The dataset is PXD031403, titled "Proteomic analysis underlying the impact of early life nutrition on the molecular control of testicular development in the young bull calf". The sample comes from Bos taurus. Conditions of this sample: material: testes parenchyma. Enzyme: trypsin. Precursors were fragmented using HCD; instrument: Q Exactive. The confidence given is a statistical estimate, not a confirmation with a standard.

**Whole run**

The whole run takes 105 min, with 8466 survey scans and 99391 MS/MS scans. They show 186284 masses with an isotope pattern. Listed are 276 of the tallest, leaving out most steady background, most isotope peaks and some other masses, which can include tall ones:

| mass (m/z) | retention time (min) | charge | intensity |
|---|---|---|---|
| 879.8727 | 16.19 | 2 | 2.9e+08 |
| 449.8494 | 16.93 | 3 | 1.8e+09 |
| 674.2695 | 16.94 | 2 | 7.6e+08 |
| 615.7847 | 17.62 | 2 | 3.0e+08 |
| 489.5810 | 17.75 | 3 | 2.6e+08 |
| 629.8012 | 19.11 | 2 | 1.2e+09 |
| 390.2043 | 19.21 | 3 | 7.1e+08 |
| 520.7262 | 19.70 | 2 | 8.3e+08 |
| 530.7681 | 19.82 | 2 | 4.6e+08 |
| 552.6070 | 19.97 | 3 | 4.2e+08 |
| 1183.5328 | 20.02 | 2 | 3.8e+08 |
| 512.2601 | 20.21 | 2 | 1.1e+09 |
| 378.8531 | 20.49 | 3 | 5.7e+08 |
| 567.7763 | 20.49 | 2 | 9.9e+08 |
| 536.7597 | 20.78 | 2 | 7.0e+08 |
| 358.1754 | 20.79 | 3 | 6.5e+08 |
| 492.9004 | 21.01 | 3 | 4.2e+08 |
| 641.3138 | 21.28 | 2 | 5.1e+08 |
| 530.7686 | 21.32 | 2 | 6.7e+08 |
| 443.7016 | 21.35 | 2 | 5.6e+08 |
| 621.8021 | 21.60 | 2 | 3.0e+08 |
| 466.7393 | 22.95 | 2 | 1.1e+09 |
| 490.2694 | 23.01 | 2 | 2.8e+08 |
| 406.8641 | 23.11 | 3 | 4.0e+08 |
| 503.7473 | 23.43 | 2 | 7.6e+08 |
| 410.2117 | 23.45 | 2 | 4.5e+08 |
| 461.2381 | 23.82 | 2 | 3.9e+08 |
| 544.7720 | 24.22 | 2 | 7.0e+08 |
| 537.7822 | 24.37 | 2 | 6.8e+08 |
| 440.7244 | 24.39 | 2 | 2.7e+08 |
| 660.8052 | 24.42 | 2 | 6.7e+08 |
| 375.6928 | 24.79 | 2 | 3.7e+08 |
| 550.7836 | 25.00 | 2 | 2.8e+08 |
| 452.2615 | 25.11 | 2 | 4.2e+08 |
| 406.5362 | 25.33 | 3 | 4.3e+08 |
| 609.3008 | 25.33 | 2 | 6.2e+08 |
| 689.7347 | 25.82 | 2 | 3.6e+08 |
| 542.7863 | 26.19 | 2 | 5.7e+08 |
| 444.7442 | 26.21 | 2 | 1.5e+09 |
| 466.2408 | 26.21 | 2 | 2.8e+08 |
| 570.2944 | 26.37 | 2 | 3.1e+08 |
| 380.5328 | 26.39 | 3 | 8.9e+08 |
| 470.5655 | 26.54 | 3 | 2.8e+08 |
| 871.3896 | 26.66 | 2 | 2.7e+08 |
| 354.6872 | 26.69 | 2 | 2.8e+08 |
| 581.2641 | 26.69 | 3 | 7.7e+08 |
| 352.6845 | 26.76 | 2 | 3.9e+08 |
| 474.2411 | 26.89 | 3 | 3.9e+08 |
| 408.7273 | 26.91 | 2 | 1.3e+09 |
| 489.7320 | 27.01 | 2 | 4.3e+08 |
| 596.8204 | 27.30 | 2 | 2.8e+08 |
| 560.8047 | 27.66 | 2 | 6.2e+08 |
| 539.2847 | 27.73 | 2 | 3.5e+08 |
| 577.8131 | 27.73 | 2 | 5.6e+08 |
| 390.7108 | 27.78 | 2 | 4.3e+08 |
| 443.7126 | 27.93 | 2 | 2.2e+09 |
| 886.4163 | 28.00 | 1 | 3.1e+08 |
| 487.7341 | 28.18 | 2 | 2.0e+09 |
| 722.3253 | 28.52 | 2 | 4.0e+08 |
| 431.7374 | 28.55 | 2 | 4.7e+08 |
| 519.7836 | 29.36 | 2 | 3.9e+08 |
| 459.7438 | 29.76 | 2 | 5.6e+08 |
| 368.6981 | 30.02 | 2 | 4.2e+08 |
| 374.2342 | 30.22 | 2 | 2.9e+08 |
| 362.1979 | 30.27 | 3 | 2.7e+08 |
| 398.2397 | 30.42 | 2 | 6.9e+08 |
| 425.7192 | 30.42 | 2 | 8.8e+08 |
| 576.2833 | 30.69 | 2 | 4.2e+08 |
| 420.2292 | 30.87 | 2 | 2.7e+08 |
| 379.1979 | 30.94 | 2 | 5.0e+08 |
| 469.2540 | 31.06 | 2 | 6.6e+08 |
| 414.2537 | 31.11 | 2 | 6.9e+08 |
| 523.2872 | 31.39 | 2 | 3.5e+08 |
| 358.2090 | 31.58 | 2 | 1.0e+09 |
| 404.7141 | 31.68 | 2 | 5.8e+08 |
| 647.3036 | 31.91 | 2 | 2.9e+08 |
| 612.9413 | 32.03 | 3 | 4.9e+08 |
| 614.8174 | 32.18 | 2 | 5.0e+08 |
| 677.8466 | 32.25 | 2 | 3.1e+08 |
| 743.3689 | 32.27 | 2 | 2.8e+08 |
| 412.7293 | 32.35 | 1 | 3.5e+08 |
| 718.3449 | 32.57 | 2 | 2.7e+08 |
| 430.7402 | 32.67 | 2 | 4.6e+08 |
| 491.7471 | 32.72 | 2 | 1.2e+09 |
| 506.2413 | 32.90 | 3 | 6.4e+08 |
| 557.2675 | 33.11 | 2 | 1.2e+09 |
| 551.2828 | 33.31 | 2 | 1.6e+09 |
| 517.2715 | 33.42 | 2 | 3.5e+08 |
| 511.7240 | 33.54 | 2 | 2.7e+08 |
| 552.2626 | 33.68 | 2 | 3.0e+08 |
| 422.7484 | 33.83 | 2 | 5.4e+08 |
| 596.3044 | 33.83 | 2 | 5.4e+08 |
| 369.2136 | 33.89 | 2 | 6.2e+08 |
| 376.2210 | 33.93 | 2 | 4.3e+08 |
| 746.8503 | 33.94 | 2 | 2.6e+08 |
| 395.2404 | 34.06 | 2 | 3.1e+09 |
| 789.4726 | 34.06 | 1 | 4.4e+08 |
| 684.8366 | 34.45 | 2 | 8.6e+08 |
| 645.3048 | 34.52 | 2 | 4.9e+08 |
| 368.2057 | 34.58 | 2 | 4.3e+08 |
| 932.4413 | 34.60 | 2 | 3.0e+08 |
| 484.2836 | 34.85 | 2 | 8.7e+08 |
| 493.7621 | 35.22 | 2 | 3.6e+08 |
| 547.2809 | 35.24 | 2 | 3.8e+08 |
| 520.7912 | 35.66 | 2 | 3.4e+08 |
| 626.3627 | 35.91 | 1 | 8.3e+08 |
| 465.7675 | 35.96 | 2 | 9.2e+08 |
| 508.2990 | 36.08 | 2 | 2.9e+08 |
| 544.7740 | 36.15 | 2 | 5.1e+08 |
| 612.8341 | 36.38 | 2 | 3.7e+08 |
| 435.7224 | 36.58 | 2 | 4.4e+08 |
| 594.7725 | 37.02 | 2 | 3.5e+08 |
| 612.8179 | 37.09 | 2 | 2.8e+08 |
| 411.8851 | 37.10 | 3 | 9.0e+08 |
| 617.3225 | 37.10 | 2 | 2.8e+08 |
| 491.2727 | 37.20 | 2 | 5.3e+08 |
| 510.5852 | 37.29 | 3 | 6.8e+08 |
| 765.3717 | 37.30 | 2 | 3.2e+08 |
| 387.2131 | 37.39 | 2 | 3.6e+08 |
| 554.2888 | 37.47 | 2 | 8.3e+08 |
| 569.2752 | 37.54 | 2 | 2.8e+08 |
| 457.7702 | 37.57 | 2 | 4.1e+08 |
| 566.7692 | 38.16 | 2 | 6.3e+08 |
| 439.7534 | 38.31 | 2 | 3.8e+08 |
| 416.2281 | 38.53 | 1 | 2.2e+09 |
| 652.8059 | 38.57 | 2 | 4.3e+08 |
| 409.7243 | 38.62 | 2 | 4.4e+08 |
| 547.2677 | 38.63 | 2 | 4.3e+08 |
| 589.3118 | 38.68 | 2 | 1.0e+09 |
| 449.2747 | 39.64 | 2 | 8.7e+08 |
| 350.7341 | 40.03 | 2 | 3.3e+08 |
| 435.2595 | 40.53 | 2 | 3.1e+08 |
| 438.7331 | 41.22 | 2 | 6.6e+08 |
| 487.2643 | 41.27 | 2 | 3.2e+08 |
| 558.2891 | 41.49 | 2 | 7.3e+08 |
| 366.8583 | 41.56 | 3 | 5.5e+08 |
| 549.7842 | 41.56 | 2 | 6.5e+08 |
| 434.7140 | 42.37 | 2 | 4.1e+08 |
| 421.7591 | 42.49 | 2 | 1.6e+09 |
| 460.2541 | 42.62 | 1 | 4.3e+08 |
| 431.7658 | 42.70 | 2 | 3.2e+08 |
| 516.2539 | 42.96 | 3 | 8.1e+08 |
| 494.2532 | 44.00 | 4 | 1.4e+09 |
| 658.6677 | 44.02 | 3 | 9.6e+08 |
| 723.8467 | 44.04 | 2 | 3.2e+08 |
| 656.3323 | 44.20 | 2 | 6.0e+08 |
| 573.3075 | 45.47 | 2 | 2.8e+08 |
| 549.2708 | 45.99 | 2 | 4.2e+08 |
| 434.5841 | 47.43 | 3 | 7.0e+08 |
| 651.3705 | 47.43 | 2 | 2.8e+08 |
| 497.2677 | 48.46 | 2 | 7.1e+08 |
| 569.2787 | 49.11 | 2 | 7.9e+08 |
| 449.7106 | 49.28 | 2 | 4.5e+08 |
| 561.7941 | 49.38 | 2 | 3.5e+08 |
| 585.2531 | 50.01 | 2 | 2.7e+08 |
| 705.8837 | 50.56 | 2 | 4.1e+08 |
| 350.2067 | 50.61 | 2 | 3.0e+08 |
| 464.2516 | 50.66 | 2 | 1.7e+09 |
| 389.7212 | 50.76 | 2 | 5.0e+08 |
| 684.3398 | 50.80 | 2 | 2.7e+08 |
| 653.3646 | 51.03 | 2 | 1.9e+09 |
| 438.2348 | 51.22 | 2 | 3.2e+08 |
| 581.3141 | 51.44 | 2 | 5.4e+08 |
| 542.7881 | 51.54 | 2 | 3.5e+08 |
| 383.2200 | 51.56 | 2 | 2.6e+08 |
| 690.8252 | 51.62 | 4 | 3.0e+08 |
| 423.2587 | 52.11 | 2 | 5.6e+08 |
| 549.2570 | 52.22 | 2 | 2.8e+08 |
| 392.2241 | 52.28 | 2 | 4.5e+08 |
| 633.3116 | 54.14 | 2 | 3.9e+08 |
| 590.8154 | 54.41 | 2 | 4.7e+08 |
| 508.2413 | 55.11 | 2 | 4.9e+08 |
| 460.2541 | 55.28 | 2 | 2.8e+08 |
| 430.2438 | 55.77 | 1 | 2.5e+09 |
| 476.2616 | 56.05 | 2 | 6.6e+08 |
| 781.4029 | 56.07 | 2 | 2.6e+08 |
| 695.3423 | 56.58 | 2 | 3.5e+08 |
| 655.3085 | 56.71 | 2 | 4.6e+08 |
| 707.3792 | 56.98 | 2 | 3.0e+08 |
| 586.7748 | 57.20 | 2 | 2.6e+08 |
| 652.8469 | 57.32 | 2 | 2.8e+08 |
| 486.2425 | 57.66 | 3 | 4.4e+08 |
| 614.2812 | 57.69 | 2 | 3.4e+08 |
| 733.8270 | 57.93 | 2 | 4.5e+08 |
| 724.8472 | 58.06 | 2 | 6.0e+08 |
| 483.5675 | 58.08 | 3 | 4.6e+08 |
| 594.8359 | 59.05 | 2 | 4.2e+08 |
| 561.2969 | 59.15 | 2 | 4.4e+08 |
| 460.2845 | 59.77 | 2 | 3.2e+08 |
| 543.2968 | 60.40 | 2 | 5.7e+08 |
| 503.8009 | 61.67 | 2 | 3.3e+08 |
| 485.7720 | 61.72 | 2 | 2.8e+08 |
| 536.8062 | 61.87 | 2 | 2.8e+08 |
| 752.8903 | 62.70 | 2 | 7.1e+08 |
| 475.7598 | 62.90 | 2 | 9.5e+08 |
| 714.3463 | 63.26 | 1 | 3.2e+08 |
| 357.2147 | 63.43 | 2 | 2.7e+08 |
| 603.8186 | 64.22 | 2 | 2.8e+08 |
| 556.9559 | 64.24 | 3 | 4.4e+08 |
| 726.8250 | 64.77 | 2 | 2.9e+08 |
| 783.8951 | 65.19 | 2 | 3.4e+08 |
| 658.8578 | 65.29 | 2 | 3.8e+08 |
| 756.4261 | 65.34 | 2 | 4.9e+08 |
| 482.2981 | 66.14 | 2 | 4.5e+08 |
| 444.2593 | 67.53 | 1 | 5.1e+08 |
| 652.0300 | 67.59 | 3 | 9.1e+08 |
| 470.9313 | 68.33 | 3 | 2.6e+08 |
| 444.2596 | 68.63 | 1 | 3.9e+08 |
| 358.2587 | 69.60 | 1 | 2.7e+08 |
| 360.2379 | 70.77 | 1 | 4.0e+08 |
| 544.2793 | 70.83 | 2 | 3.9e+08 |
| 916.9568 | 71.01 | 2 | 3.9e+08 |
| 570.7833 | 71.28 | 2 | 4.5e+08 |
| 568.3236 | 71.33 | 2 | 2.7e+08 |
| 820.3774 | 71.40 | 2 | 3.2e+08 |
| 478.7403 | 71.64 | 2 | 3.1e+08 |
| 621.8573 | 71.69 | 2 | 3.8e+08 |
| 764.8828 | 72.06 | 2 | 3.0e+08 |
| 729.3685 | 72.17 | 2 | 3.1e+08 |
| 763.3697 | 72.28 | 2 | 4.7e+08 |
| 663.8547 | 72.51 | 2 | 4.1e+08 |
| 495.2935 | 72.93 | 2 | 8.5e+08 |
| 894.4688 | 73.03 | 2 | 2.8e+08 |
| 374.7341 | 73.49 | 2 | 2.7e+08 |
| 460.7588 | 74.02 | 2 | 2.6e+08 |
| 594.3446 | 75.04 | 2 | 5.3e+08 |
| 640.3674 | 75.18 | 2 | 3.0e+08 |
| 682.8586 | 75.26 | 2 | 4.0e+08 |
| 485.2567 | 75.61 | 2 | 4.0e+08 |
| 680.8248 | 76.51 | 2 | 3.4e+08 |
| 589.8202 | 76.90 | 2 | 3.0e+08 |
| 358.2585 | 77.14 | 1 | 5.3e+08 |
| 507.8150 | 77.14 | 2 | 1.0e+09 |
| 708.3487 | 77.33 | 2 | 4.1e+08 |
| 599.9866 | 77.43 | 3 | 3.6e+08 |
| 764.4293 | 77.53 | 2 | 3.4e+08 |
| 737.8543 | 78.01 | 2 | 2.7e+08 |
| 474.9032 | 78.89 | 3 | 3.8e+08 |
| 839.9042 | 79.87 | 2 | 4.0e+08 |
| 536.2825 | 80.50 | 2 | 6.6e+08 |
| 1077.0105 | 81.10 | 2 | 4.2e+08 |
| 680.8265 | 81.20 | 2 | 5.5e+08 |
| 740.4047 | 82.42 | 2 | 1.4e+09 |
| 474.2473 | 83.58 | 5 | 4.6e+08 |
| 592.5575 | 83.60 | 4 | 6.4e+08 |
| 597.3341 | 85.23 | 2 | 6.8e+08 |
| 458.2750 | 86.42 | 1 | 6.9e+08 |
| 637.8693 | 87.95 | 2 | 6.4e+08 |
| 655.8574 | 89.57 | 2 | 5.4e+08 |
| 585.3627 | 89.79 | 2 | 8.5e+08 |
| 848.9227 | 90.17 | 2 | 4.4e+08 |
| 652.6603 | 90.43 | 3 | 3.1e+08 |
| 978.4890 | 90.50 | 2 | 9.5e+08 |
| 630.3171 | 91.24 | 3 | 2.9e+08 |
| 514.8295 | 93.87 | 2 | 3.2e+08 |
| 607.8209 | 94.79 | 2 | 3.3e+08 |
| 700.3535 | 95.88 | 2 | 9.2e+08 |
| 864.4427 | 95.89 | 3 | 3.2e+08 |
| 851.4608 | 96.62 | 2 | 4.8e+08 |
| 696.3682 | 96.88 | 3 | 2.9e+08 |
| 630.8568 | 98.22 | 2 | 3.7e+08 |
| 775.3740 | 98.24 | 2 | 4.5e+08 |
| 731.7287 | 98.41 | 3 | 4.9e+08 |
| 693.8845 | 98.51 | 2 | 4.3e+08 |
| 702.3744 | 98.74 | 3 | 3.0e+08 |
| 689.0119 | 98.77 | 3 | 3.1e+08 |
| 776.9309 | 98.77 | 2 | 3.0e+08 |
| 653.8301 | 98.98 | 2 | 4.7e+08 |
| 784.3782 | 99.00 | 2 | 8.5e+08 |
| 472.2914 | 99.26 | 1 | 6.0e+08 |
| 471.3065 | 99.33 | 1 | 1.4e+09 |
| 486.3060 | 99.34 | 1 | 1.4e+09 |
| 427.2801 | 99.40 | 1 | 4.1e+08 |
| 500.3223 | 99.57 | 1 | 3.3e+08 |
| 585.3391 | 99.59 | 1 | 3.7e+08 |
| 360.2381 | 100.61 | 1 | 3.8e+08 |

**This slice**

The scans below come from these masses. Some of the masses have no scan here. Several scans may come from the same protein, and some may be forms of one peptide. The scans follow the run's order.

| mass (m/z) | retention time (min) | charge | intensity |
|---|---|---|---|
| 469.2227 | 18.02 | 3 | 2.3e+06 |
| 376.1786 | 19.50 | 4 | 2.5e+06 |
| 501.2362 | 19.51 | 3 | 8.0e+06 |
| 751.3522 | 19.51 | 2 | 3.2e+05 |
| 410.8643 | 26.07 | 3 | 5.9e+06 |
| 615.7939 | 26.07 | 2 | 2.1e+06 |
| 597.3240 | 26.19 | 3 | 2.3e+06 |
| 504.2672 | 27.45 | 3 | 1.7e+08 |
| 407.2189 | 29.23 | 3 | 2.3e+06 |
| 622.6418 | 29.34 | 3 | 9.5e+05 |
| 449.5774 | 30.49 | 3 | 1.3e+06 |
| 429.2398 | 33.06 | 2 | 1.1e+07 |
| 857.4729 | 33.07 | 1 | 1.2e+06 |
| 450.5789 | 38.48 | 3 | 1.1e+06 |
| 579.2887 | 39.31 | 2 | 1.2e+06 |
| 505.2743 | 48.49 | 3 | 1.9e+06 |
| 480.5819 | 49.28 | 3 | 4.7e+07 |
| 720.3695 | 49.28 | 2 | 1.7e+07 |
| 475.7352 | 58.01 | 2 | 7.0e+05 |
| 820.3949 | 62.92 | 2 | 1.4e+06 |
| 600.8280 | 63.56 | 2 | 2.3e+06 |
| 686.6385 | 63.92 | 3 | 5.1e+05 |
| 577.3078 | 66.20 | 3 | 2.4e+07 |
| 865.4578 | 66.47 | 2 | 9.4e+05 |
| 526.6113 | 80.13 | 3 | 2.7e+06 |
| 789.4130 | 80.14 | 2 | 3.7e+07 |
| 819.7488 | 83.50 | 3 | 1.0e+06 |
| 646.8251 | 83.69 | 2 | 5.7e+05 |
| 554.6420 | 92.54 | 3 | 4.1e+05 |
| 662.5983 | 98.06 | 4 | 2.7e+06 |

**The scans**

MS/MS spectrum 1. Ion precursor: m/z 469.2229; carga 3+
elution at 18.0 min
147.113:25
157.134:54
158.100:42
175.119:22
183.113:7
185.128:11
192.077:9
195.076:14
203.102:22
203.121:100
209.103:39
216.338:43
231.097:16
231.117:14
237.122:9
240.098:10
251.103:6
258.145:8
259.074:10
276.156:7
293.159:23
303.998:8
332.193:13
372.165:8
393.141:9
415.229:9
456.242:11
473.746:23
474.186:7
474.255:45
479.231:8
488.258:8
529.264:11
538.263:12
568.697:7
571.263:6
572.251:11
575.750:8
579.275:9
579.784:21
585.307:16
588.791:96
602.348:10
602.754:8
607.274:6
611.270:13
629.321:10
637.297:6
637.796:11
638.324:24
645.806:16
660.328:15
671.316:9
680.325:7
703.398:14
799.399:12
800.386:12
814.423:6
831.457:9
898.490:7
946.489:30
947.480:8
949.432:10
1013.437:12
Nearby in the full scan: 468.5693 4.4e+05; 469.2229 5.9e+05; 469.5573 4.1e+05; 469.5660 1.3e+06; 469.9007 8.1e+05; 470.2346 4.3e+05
Match: AIAHYDQQM[Oxidation]GQK
Probability correct: 99%
Alternatives: none close
Peak assignments:
  147.11 y1
  332.19 y3
  479.23 y4
  1013.44 y8
  575.75 y9(2+)
  611.27 y10(2+)
  185.13 b2
  671.32 b6
  258.15 y2-17
  415.23 y4-64
  949.43 y8-64
  579.28 y10-64(2+)
  602.75 y10-17(2+)
  157.13 a2

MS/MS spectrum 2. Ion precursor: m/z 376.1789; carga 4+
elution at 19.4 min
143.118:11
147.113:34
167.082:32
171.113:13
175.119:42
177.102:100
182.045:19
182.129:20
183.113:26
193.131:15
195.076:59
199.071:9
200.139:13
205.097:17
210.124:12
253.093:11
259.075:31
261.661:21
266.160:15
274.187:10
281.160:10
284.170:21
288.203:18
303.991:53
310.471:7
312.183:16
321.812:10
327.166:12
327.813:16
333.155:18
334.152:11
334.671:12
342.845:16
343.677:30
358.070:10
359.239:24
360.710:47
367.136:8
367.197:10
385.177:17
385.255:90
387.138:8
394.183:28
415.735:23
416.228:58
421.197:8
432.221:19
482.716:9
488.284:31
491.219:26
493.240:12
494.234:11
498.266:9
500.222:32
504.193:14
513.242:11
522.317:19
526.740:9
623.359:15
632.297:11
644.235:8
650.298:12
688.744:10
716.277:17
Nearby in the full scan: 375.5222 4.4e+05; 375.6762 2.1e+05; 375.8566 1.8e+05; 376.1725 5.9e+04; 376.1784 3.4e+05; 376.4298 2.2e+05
Match: GFQVAPDHHNDHK
Probability correct: 99%
Alternatives: none close
Peak assignments:
  147.11 y1
  284.17 y2
  513.24 y4
  650.30 y5
  394.18 y6(2+)
  500.22 y8(2+)
  205.10 b2
  333.16 b3
  432.22 b4
  266.16 y2-18
  632.30 y5-18
  385.18 y6-18(2+)
  491.22 y8-18(2+)
  526.74 y9-18(2+)
  177.10 a2
  367.14 HND internal
  504.19 DHHN internal
  716.28 PDHHND internal

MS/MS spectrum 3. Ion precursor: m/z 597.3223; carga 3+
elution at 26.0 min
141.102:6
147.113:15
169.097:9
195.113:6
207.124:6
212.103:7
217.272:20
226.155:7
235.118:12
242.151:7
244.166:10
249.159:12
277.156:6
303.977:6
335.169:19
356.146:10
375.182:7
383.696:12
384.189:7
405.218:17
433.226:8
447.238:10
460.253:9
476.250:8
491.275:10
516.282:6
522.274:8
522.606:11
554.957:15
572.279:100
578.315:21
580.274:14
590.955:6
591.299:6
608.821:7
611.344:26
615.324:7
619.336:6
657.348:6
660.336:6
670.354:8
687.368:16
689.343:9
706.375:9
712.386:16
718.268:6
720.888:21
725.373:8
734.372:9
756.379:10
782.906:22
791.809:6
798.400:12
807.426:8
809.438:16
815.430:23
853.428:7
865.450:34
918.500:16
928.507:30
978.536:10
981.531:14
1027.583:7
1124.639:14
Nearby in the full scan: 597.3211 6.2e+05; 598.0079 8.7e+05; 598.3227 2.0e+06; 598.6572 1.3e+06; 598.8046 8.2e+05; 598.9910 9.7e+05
Match: KPPPAPQQHPPPPAPHP
Probability correct: 75%
Alternatives: none close
Peak assignments:
  615.32 y6
  712.39 y7
  809.44 y8
  405.22 y8(2+)
  734.37 y14(2+)
  782.91 y15(2+)
  522.27 y15(3+)
  226.16 b2
  981.53 b9
  491.28 b9(2+)
  720.89 b14(2+)
  235.12 y2-18
  522.61 y15(3+) 13C

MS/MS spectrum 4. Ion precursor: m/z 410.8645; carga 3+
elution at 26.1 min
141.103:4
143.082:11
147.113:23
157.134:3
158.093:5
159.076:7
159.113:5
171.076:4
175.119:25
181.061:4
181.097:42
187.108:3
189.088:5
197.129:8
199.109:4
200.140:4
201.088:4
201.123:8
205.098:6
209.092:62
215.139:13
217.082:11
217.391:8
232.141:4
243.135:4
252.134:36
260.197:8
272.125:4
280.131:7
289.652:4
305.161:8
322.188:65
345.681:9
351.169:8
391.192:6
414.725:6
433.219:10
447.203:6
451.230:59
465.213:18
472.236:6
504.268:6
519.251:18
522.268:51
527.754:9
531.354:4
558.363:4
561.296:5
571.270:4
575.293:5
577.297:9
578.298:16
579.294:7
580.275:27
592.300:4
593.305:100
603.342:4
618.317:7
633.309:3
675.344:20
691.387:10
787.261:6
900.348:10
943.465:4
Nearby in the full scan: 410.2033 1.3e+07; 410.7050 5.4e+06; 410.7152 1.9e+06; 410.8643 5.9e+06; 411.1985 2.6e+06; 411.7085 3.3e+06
Match: ASEDHC[Carbamidomethyl]SALLK
Probability correct: 90%
Alternatives: none close
Peak assignments:
  147.11 y1
  260.20 y2
  531.35 y5
  691.39 y6
  414.73 y7(2+)
  943.47 y8
  472.24 y8(2+)
  580.28 y10(2+)
  159.08 b2
  787.26 b7
  527.75 y9-18(2+)
  571.27 y10-18(2+)

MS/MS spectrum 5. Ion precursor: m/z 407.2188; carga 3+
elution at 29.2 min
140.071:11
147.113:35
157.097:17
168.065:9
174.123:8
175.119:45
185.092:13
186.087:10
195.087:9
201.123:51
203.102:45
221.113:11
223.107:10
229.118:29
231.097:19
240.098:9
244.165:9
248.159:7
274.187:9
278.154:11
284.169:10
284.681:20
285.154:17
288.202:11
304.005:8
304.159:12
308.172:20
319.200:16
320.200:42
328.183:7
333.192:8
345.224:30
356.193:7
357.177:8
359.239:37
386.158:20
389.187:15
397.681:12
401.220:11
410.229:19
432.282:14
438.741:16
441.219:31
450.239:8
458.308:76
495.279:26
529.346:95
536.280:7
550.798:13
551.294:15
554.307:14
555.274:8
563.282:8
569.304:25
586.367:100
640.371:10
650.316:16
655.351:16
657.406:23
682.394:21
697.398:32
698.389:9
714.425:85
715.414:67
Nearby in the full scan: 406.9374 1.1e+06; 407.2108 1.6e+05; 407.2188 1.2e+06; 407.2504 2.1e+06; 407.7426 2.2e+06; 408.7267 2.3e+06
Match: TELGHLGEVHK
Probability correct: 99%
Alternatives: none close
Peak assignments:
  147.11 y1
  284.17 y2
  569.30 y5
  285.15 y5(2+)
  682.39 y6
  410.23 y7(2+)
  438.74 y8(2+)
  495.28 y9(2+)
  231.10 b2
  551.29 y5-18
  550.80 y10-18(2+)
  203.10 a2
  401.22 parent-18(3+)
Likely also present: VGQAVALR/2 at m/z 407.25, with b2 157.10, y1 175.12, y2 288.20, b4 356.19, y3 359.24, y4 458.31, y5 529.35, y6 657.41, y7 714.43

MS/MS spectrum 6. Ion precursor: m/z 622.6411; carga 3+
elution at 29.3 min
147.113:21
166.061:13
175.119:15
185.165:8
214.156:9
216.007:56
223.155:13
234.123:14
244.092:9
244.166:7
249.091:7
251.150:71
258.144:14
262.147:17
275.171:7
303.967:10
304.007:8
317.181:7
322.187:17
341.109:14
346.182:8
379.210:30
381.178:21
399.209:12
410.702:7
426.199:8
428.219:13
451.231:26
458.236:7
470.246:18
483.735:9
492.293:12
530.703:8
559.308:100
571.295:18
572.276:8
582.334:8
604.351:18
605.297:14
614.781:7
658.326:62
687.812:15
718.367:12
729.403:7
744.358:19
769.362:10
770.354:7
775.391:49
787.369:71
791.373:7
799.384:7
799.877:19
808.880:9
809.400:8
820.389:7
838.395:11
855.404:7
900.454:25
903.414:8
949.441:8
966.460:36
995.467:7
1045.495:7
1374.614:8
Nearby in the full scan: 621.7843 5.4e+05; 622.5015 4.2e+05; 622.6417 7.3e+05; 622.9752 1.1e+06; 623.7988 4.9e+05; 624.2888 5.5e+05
Match: LHQISGSDQLESTAHSR
Probability correct: 99%
Alternatives: none close
Peak assignments:
  175.12 y1
  262.15 y2
  399.21 y3
  470.25 y4
  571.30 y5
  658.33 y6
  787.37 y7
  900.45 y8
  572.28 y10(2+)
  1374.61 y13
  687.81 y13(2+)
  744.36 y14(2+)
  251.15 b2
  379.21 b3
  492.29 b4
  838.40 b8
  966.46 b9
  483.74 b9(2+)
  769.36 y7-18
  799.38 y15-18(2+)
  799.88 y15-17(2+)
  820.39 b8-18
  410.70 b8-18(2+)
  949.44 b9-17
  223.16 a2
  244.09 DQ internal
  258.14 ISG internal

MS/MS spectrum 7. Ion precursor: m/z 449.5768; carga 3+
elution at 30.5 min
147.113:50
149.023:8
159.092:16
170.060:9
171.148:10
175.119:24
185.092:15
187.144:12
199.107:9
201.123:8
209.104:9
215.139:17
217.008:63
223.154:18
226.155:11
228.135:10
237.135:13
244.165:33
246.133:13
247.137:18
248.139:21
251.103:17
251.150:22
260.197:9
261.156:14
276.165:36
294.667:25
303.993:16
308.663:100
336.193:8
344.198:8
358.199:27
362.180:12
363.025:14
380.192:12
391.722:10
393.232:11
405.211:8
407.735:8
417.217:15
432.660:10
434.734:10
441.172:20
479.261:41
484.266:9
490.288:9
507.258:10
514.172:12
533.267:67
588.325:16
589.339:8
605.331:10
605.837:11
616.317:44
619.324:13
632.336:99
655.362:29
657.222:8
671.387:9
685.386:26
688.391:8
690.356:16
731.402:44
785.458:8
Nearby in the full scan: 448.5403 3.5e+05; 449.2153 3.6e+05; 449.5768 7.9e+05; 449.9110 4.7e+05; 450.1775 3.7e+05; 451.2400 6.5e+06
Match: HIEVHVVQETR
Probability correct: 99%
Alternatives: none close
Peak assignments:
  175.12 y1
  276.17 y2
  405.21 y3
  533.27 y4
  632.34 y5
  731.40 y6
  434.73 y7(2+)
  484.27 y8(2+)
  605.33 y10(2+)
  251.15 b2
  380.19 b3
  479.26 b4
  616.32 b5
  308.66 b5(2+)
  358.20 b6(2+)
  407.74 b7(2+)
  362.18 b3-18
  223.15 a2
  588.33 a5
  228.14 VQ internal
  237.14 VH internal
  605.84 y10(2+) 13C

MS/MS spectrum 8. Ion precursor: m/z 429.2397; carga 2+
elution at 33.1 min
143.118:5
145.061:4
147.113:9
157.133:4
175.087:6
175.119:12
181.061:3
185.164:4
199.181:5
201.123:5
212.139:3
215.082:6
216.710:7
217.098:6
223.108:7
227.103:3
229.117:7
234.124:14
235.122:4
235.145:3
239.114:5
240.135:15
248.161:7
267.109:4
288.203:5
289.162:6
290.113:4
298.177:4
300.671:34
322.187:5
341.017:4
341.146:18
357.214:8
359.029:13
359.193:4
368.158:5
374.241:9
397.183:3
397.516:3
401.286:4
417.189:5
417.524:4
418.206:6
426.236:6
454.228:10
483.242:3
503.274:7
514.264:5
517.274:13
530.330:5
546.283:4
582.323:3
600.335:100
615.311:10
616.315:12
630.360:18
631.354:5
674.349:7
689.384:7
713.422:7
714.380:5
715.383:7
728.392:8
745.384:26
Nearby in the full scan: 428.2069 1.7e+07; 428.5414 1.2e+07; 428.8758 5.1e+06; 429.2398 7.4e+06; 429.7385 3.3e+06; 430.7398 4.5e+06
Match: GSLPENLK
Probability correct: 98%
Alternatives: none close
Peak assignments:
  147.11 y1
  374.24 y3
  600.34 y5
  300.67 y5(2+)
  713.42 y6
  357.21 y6(2+)
  145.06 b2
  582.32 y5-18
  240.14 b3-18
  298.18 SLP internal
  341.15 PEN internal
  454.23 LPEN internal

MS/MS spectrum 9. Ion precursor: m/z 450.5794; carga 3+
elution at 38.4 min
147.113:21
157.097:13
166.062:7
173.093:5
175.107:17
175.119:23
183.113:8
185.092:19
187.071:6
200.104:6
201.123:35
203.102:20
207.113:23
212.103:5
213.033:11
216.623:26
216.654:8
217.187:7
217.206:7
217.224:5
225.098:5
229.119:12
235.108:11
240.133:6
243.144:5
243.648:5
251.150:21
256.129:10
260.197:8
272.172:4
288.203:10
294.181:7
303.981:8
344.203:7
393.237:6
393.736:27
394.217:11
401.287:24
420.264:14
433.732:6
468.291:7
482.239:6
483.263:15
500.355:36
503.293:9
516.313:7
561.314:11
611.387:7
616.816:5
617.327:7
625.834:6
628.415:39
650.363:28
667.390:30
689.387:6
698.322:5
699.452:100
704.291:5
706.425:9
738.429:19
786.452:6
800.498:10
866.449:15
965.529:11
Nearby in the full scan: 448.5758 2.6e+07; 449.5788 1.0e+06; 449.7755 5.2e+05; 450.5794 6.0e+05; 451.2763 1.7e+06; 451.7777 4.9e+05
Match: VEGVVC[Carbamidomethyl]K[Carbamidomethyl]QVFK
Probability correct: 75%
Alternatives: none close
Peak assignments:
  147.11 y1
  294.18 y2
  706.43 y5
  866.45 y6
  433.73 y6(2+)
  965.53 y7
  483.26 y7(2+)
  561.31 y9(2+)
  625.83 y10(2+)
  229.12 b2
  689.39 y5-17
  617.33 y10-17(2+)
  201.12 a2

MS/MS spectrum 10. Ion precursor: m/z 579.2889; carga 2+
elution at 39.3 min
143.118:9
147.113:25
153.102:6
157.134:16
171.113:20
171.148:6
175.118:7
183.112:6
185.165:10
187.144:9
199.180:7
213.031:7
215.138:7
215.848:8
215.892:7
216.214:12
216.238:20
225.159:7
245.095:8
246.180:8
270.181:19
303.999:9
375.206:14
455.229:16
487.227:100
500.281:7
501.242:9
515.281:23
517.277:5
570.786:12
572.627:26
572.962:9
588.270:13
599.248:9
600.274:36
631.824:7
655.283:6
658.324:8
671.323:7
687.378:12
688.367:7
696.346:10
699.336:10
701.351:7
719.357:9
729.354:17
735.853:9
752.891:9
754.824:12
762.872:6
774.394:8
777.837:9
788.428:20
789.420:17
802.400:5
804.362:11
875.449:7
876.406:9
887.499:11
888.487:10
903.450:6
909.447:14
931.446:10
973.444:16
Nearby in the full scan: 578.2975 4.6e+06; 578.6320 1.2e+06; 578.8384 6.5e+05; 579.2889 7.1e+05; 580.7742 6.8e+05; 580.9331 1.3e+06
Match: ALPM[Oxidation]AGPEPMK
Probability correct: 99%
Alternatives: none close
Peak assignments:
  147.11 y1
  375.21 y3
  658.32 y6
  729.35 y7
  876.41 y8
  973.44 y9
  487.23 y9(2+)
  909.45 y9-64
  455.23 y9-64(2+)
  157.13 a2
  599.25 PM[Oxidation]AGPE internal
Likely also present: VAVVTGANAGIGK/2 at m/z 578.84, with b2 171.11, b3 270.18, y8 687.38, y9 788.43, y10 887.50

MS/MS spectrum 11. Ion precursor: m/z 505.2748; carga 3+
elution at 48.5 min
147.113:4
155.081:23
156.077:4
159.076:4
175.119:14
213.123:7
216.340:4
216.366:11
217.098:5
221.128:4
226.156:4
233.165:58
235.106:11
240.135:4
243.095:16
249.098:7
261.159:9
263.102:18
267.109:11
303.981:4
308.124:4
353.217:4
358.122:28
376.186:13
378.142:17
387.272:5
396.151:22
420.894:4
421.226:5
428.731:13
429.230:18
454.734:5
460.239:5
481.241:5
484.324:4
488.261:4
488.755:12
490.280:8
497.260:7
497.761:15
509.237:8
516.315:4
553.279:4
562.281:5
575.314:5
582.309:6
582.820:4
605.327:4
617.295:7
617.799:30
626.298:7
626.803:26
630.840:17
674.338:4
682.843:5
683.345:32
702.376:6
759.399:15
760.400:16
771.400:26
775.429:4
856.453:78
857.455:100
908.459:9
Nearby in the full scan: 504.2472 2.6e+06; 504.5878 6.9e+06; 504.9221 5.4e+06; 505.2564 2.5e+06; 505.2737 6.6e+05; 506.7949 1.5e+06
Match: GPVPAALHPEEVAAR
Probability correct: 90%
Alternatives: none close
Peak assignments:
  175.12 y1
  771.40 y7
  908.46 y8
  454.73 y8(2+)
  582.31 y11(2+)
  630.84 y12(2+)
  420.89 y12(3+)
  155.08 b2
  226.16 a3
  421.23 y12(3+) 13C
Likely also present: FLEEHPGGEEVLR/3 at m/z 504.59, with b2 261.16, y3 387.27, y4 516.32, y6 702.38, y7 759.40, y8 856.45

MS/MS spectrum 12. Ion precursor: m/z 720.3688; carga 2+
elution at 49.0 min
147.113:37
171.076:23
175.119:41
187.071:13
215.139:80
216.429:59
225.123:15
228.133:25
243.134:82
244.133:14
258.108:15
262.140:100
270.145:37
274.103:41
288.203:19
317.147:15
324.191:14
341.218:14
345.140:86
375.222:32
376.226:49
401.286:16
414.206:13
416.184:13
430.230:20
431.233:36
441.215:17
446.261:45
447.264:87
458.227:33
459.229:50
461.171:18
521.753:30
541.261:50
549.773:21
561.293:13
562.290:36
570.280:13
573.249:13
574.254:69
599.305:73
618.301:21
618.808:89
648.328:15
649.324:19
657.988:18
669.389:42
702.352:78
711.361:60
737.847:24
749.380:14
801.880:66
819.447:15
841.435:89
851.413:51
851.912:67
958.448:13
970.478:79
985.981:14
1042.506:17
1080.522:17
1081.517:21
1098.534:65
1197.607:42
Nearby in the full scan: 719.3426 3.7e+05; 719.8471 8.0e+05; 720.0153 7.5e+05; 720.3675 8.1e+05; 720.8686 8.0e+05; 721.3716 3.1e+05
Match: EIVQEGDHMIIR
Probability correct: 99%
Alternatives: none close
Peak assignments:
  175.12 y1
  288.20 y2
  401.29 y3
  669.39 y5
  841.44 y7
  970.48 y8
  1098.53 y9
  549.77 y9(2+)
  1197.61 y10
  243.13 b2
  599.31 b5
  1080.52 y9-18
  1081.52 y9-17
  541.26 y9-17(2+)
  225.12 b2-18
  324.19 b3-18
  215.14 a2
  711.36 parent-18(2+)
  341.22 IVQ internal

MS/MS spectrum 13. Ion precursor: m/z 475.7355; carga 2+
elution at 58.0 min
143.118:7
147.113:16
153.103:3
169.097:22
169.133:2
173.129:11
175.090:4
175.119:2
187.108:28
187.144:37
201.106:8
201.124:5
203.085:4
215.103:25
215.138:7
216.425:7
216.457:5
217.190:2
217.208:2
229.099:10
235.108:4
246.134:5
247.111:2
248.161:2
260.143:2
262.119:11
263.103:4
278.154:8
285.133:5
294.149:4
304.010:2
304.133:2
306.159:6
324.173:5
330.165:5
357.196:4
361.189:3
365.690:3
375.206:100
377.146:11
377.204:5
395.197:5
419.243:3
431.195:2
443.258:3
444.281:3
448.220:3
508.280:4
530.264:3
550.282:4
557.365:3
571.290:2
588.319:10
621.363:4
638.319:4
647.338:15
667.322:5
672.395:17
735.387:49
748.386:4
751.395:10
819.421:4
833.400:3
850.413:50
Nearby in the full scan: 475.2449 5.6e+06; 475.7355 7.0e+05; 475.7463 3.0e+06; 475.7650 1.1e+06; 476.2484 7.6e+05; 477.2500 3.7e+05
Match: MATPMLMR
Probability correct: 90%
Alternatives: none close
Peak assignments:
  175.12 y1
  306.16 y2
  419.24 y3
  550.28 y4
  647.34 y5
  324.17 y5(2+)
  748.39 y6
  819.42 y7
  203.09 b2
  304.13 b3
  365.69 y6-18(2+)
  175.09 a2
Likely also present: VDFNVPMK/2 at m/z 475.24, with y1 147.11, b2 215.10, y2 278.15, y3 375.21, y5 588.32, y6 735.39, y7 850.41

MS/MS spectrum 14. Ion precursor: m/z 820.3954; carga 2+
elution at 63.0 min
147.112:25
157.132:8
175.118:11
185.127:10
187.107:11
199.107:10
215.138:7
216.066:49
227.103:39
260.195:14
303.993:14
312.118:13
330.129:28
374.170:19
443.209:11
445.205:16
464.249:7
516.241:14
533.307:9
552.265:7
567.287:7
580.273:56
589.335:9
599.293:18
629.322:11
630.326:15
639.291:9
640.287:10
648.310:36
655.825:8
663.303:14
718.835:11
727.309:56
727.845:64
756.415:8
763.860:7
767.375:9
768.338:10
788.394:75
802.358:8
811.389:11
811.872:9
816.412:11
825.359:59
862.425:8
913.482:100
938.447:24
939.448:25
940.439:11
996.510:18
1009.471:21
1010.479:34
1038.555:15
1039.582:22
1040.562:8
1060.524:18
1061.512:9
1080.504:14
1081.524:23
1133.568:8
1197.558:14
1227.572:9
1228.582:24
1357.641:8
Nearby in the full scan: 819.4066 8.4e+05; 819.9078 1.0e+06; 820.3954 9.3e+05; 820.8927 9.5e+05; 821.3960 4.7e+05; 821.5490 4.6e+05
Match: [Acetyl]-ASEIHM[Oxidation]PGPEC[Carbamidomethyl]LIK
Probability correct: 99%
Alternatives: none close
Peak assignments:
  147.11 y1
  260.20 y2
  533.31 y4
  913.48 y8
  1060.52 y9
  1197.56 y10
  599.29 y10(2+)
  655.83 y11(2+)
  763.86 y13(2+)
  330.13 b3
  443.21 b4
  580.27 b5
  727.31 b6
  996.51 y9-64
  1133.57 y10-64
  567.29 y10-64(2+)
  312.12 b3-18
  788.39 parent-64(2+)
  811.39 parent-18(2+)
  811.87 parent-17(2+)

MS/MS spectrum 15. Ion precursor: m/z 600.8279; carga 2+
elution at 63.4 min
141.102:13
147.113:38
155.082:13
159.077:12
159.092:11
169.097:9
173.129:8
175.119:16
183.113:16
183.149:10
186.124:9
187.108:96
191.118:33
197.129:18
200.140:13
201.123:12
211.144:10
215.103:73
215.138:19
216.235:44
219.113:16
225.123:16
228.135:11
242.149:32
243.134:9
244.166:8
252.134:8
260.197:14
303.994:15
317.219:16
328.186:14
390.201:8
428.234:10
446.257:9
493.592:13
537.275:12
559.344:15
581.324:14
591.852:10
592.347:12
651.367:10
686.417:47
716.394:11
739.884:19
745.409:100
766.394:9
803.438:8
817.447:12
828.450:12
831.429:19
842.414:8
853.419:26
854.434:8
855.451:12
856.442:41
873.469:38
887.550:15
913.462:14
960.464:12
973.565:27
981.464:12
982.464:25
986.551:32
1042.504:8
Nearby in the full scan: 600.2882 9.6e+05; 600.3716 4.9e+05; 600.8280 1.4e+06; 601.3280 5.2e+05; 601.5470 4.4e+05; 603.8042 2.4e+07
Match: DVLQGELEAVK
Probability correct: 99%
Alternatives: none close
Peak assignments:
  147.11 y1
  317.22 y3
  446.26 y4
  559.34 y5
  745.41 y7
  873.47 y8
  986.55 y9
  215.10 b2
  328.19 b3
  855.45 y8-18
  856.44 y8-17
  428.23 y8-18(2+)
  187.11 a2

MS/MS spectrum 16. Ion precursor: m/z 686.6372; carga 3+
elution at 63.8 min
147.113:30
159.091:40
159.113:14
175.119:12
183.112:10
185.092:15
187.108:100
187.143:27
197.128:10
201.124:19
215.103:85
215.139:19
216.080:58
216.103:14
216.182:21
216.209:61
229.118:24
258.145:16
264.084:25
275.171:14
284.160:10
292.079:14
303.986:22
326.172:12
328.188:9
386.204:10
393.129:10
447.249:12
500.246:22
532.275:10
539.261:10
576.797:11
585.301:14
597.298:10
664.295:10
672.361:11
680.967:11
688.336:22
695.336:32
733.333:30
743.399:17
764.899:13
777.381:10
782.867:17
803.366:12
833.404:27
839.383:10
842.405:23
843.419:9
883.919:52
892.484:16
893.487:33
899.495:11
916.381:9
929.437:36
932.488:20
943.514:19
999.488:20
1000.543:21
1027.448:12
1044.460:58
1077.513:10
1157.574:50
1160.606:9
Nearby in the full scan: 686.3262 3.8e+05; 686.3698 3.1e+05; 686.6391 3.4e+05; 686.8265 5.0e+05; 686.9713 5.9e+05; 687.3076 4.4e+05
Match: C[Carbamidomethyl]MTTVSWDGDKLEC[Carbamidomethyl]VQ[Deamidated]K
Probability correct: 60%
Alternatives: none close
Peak assignments:
  147.11 y1
  664.30 y5
  777.38 y6
  1077.51 y9
  539.26 y9(2+)
  733.33 y12(2+)
  782.87 y13(2+)
  833.40 y14(2+)
  883.92 y15(2+)
  292.08 b2
  393.13 b3
  258.15 y2-18
  264.08 a2
  680.97 parent-17(3+)
  159.09 immonium W

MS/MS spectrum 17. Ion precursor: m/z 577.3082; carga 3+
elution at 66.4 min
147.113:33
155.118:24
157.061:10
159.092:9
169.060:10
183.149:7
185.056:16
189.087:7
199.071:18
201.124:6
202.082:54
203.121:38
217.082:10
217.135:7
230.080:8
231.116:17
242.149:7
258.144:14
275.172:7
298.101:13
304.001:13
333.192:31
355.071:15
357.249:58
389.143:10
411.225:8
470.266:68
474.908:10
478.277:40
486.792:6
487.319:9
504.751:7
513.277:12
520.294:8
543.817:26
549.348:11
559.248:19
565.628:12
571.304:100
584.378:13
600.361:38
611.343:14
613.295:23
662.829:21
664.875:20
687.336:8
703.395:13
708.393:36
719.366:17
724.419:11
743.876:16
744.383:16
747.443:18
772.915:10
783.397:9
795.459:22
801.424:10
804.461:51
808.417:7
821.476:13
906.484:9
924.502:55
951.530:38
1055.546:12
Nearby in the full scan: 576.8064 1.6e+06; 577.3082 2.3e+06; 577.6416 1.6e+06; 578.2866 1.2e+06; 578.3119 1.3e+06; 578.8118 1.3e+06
Match: QGESEINRISEVLQK
Probability correct: 99%
Alternatives: none close
Peak assignments:
  147.11 y1
  275.17 y2
  487.32 y4
  703.40 y6
  486.79 y8(2+)
  543.82 y9(2+)
  600.36 y10(2+)
  664.88 y11(2+)
  708.39 y12(2+)
  772.92 y13(2+)
  801.42 y14(2+)
  258.14 y2-17
  478.28 y8-17(2+)
  169.06 b2-17
  298.10 b3-17
  613.30 b11-18(2+)
  662.83 b12-18(2+)
  719.37 b13-18(2+)
  783.40 b14-18(2+)
  571.30 parent-18(3+)
  513.28 EINR internal
Likely also present: VMEALSLYTK/2 at m/z 577.81, with b2 231.12, y3 411.23, y6 724.42, y7 795.46, y8 924.50, y9 1055.55

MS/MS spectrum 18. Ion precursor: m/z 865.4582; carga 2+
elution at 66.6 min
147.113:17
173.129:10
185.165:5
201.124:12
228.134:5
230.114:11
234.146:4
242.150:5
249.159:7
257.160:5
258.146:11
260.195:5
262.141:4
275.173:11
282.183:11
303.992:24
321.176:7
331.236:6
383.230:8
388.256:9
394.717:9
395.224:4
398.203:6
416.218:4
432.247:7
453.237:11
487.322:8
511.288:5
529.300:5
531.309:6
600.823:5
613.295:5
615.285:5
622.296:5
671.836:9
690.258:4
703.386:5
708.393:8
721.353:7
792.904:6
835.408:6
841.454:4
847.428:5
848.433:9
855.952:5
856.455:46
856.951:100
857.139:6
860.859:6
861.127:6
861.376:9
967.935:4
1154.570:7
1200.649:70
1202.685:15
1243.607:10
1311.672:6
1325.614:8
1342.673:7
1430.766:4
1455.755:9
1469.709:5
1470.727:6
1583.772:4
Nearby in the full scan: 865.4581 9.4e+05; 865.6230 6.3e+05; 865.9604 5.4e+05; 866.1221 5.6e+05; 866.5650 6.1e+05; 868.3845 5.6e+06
The same neutral mass as scan 17, at another charge and at about the same time. Recurring here: scan 17's y1, y2, y4, y6 and y12(2+).
Match: QGESEINRISEVLQK
Probability correct: 90%
Alternatives: none close
Peak assignments:
  147.11 y1
  275.17 y2
  388.26 y3
  487.32 y4
  703.39 y6
  708.39 y12(2+)
  1243.61 b11
  622.30 b11(2+)
  1342.67 b12
  671.84 b12(2+)
  1455.76 b13
  1583.77 b14
  257.16 y2-18
  258.15 y2-17
  792.90 y14-17(2+)
  613.30 b11-18(2+)
  1325.61 b12-17
  856.46 parent-18(2+)
  856.95 parent-17(2+)
  173.13 IS-28 internal
  201.12 IS internal
  228.13 IN internal
  242.15 LQ internal

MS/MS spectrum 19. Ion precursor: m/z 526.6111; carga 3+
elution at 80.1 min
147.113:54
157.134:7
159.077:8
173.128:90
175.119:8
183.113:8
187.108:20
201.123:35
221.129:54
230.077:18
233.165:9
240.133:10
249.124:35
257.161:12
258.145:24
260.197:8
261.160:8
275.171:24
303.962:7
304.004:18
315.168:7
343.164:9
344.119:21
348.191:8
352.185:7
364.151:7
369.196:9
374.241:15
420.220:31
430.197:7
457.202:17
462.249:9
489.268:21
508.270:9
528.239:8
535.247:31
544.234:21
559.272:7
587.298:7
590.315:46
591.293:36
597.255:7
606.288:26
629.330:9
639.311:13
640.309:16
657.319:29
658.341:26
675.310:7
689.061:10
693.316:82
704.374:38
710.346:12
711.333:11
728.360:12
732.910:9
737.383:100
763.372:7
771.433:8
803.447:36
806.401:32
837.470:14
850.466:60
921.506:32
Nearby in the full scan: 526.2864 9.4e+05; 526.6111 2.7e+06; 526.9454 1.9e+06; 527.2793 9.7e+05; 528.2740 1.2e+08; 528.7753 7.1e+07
Match: SINDNIAIFTDVQK
Probability correct: 99%
Alternatives: none close
Peak assignments:
  147.11 y1
  275.17 y2
  374.24 y3
  489.27 y4
  590.32 y5
  737.38 y6
  369.20 y6(2+)
  850.47 y7
  921.51 y8
  201.12 b2
  315.17 b3
  430.20 b4
  544.23 b5
  657.32 b6
  728.36 b7
  257.16 y2-18
  258.15 y2-17
  183.11 b2-18
  639.31 b6-18
  710.35 b7-18
  711.33 b7-17
  173.13 a2
  629.33 a6
  221.13 FT-28 internal
  230.08 ND internal
  233.17 IF-28 internal
  249.12 FT internal
  261.16 IF internal
  343.16 IND internal
  344.12 NDN internal
  364.15 FTD internal
  457.20 INDN internal

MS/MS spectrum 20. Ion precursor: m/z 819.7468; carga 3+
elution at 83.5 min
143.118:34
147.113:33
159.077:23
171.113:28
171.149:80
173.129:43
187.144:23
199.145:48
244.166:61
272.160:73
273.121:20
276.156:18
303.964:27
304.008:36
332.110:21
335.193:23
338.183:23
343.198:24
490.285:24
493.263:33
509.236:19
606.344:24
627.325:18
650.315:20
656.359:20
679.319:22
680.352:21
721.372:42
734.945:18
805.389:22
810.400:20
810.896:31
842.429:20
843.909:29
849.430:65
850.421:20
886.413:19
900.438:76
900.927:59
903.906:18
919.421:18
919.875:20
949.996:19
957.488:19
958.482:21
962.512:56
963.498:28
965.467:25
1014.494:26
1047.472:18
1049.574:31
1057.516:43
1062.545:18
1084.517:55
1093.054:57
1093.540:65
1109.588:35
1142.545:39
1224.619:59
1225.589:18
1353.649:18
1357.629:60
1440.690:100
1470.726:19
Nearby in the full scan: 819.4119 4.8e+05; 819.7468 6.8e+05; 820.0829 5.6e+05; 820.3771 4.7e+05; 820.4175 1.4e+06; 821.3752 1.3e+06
Match: TGIASNILDTISQGNESQHTLEK as its M+1 isotope
Probability correct: 95%
Alternatives: none close
Peak assignments:
  147.11 y1
  276.16 y2
  490.29 y4
  842.43 y7
  1142.55 y10
  1357.63 y12
  679.32 y12(2+)
  1470.73 y13
  843.91 y15(2+)
  900.44 y16(2+)
  1057.52 y19(2+)
  1093.05 y20(2+)
  159.08 b2
  272.16 b3
  343.20 b4
  1084.52 y20-17(2+)
  244.17 a3
  273.12 ASN internal

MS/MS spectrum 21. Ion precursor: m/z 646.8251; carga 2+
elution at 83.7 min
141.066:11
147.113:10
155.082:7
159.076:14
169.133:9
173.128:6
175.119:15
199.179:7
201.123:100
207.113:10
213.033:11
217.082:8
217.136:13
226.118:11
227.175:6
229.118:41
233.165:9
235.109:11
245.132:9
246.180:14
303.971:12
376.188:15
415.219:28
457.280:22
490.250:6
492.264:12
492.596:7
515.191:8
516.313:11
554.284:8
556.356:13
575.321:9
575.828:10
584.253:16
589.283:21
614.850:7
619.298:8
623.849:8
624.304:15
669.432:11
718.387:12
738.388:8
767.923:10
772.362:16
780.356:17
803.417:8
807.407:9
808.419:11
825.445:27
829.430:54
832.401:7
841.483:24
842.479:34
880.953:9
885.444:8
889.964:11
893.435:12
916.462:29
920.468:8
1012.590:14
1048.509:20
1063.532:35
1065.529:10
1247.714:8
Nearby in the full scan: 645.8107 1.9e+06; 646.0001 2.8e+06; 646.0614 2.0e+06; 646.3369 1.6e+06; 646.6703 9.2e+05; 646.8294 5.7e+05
Match: DIFSPLEEDVK as its M+1 isotope
Probability correct: 99%
Alternatives: none close
Peak assignments:
  147.11 y1
  246.18 y2
  490.25 y4
  619.30 y5
  829.43 y7
  415.22 y7(2+)
  916.46 y8
  1063.53 y9
  229.12 b2
  376.19 b3
  201.12 a2
  584.25 PLEED internal

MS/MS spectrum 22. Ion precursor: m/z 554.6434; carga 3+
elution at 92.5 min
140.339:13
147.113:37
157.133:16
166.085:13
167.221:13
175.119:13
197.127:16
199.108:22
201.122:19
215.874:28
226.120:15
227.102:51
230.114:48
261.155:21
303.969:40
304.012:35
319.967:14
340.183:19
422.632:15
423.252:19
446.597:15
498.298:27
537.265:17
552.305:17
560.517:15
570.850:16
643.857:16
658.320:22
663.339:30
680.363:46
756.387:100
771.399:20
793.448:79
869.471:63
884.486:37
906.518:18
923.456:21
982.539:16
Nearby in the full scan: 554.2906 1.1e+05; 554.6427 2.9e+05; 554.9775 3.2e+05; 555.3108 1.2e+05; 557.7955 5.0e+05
Match: KGIQAEEILQEYLK
Probability correct: 99%
Alternatives: none close
Peak assignments:
  147.11 y1
  423.25 y3
  552.31 y4
  680.36 y5
  793.45 y6
  906.52 y7
  498.30 b5
  756.39 b7
  869.47 b8
  982.54 b9
  663.34 y5-17

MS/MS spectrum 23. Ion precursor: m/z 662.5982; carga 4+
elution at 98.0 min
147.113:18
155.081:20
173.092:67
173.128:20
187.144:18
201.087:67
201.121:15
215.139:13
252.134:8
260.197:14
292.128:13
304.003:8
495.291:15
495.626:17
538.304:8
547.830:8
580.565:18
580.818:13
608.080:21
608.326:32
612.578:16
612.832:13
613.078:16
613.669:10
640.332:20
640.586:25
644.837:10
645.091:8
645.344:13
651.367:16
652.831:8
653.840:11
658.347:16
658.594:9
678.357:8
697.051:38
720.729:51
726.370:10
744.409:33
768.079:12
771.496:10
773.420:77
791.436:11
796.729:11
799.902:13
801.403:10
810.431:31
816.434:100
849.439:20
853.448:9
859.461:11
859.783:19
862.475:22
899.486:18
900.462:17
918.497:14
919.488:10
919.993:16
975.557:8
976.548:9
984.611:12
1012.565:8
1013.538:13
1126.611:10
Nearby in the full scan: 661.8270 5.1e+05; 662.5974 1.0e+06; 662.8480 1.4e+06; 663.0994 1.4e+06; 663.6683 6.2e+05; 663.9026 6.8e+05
Match: AEESAAHLPEEIRRLEEELGQLK
Probability correct: 99%
Alternatives: none close
Peak assignments:
  147.11 y1
  260.20 y2
  495.29 y12(3+)
  538.30 y13(3+)
  919.99 y15(2+)
  613.67 y15(3+)
  976.55 y16(2+)
  651.37 y16(3+)
  697.05 y17(3+)
  720.73 y18(3+)
  744.41 y19(3+)
  773.42 y20(3+)
  612.58 y21(4+)
  644.84 y22(4+)
  201.09 b2
  796.73 b21(3+)
  862.48 y14-18(2+)
  173.09 a2
  658.35 parent-17(4+)
  495.63 y12(3+) 13C
  612.83 y21(4+) 13C
  613.08 y21(4+) 13C2
  645.09 y22(4+) 13C
  645.34 y22(4+) 13C2
  658.59 parent-17(4+) 13C

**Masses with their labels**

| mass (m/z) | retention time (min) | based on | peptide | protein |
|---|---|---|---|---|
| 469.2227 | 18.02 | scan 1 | AIAHYDQQM[Oxidation]GQK | a variant or close relative of Kynurenine aminotransferase 3 (A0AAF6YGX9) |
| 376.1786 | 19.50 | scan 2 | GFQVAPDHHNDHK | ACO1 |
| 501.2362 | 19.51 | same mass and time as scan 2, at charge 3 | GFQVAPDHHNDHK | ACO1 |
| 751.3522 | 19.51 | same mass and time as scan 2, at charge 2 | GFQVAPDHHNDHK | ACO1 |
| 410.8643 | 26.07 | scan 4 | ASEDHC[Carbamidomethyl]SALLK | a variant or close relative of Kynurenine aminotransferase 3 (A0AAF6YGX9) |
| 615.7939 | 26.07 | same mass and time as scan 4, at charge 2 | ASEDHC[Carbamidomethyl]SALLK | a variant or close relative of Kynurenine aminotransferase 3 (A0AAF6YGX9) |
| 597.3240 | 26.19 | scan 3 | KPPPAPQQHPPPPAPHP (uncertain) | CKAP4, if the peptide is right |
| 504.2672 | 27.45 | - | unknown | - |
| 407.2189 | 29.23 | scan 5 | TELGHLGEVHK | RAVER2 |
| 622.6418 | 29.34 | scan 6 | LHQISGSDQLESTAHSR | SPAG9 |
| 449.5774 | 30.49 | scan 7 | HIEVHVVQETR | SPAG9 |
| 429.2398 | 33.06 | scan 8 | GSLPENLK | CD74 |
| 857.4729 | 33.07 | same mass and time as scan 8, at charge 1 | GSLPENLK | CD74 |
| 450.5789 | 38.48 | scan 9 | VEGVVC[Carbamidomethyl]K[Carbamidomethyl]QVFK (uncertain) | RBP1, if the peptide is right |
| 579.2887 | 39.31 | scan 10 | ALPM[Oxidation]AGPEPMK | CD74 |
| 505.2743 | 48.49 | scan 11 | GPVPAALHPEEVAAR | RAVER2 |
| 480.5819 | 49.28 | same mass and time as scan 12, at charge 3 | EIVQEGDHMIIR | RBP1 |
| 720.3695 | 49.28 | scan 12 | EIVQEGDHMIIR | RBP1 |
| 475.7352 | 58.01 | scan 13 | MATPMLMR | CD74 |
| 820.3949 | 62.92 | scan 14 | [Acetyl]-ASEIHM[Oxidation]PGPEC[Carbamidomethyl]LIK | Kynurenine aminotransferase 3 (A0AAF6YGX9) |
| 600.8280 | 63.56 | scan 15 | DVLQGELEAVK | SPAG9 |
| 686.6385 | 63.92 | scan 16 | C[Carbamidomethyl]MTTVSWDGDKLEC[Carbamidomethyl]VQ[Deamidated]K (uncertain) | RBP1, if the peptide is right |
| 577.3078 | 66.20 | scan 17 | QGESEINRISEVLQK | CKAP4 |
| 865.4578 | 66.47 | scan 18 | QGESEINRISEVLQK | CKAP4 |
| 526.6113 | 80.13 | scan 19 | SINDNIAIFTDVQK | CKAP4 |
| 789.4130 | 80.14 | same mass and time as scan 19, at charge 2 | SINDNIAIFTDVQK | CKAP4 |
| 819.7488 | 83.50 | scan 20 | TGIASNILDTISQGNESQHTLEK as its M+1 isotope | RAVER2 |
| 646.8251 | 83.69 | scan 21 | DIFSPLEEDVK as its M+1 isotope | Kynurenine aminotransferase 3 (A0AAF6YGX9) |
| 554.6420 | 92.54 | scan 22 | KGIQAEEILQEYLK | Kynurenine aminotransferase 3 (A0AAF6YGX9) |
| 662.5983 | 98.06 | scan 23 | AEESAAHLPEEIRRLEEELGQLK | CKAP4 |

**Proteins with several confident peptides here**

- Scans 1, 4, 14, 21 and 22: 5 peptides of Kynurenine aminotransferase 3 (A0AAF6YGX9) or of its close relatives.
- Scans 5, 11 and 20: 3 peptides of Ribonucleoprotein PTB-binding 1 (RAVER2, F1N2C2). These scans cover residues 35-49, 451-461 and 600-622 of its 683 residues.
- Scans 6, 7 and 15: 3 peptides of C-Jun-amino-terminal kinase-interacting protein 4 (SPAG9, A0A3Q1NAH5). These scans cover residues 179-195, 302-312 and 432-442 of its 1320 residues.
- Scans 8, 10 and 13: 3 peptides of Ia antigen-associated invariant chain (CD74, A0A3Q1MEG8). These scans cover residues 93-111 and 142-149 of its 268 residues.
- Scans 17, 18, 19 and 23: 3 peptides of Cytoskeleton associated protein 4 (CKAP4, F1ME65). These scans cover residues 182-196, 237-250 and 349-371 of its 589 residues. Scan 3 may belong here too.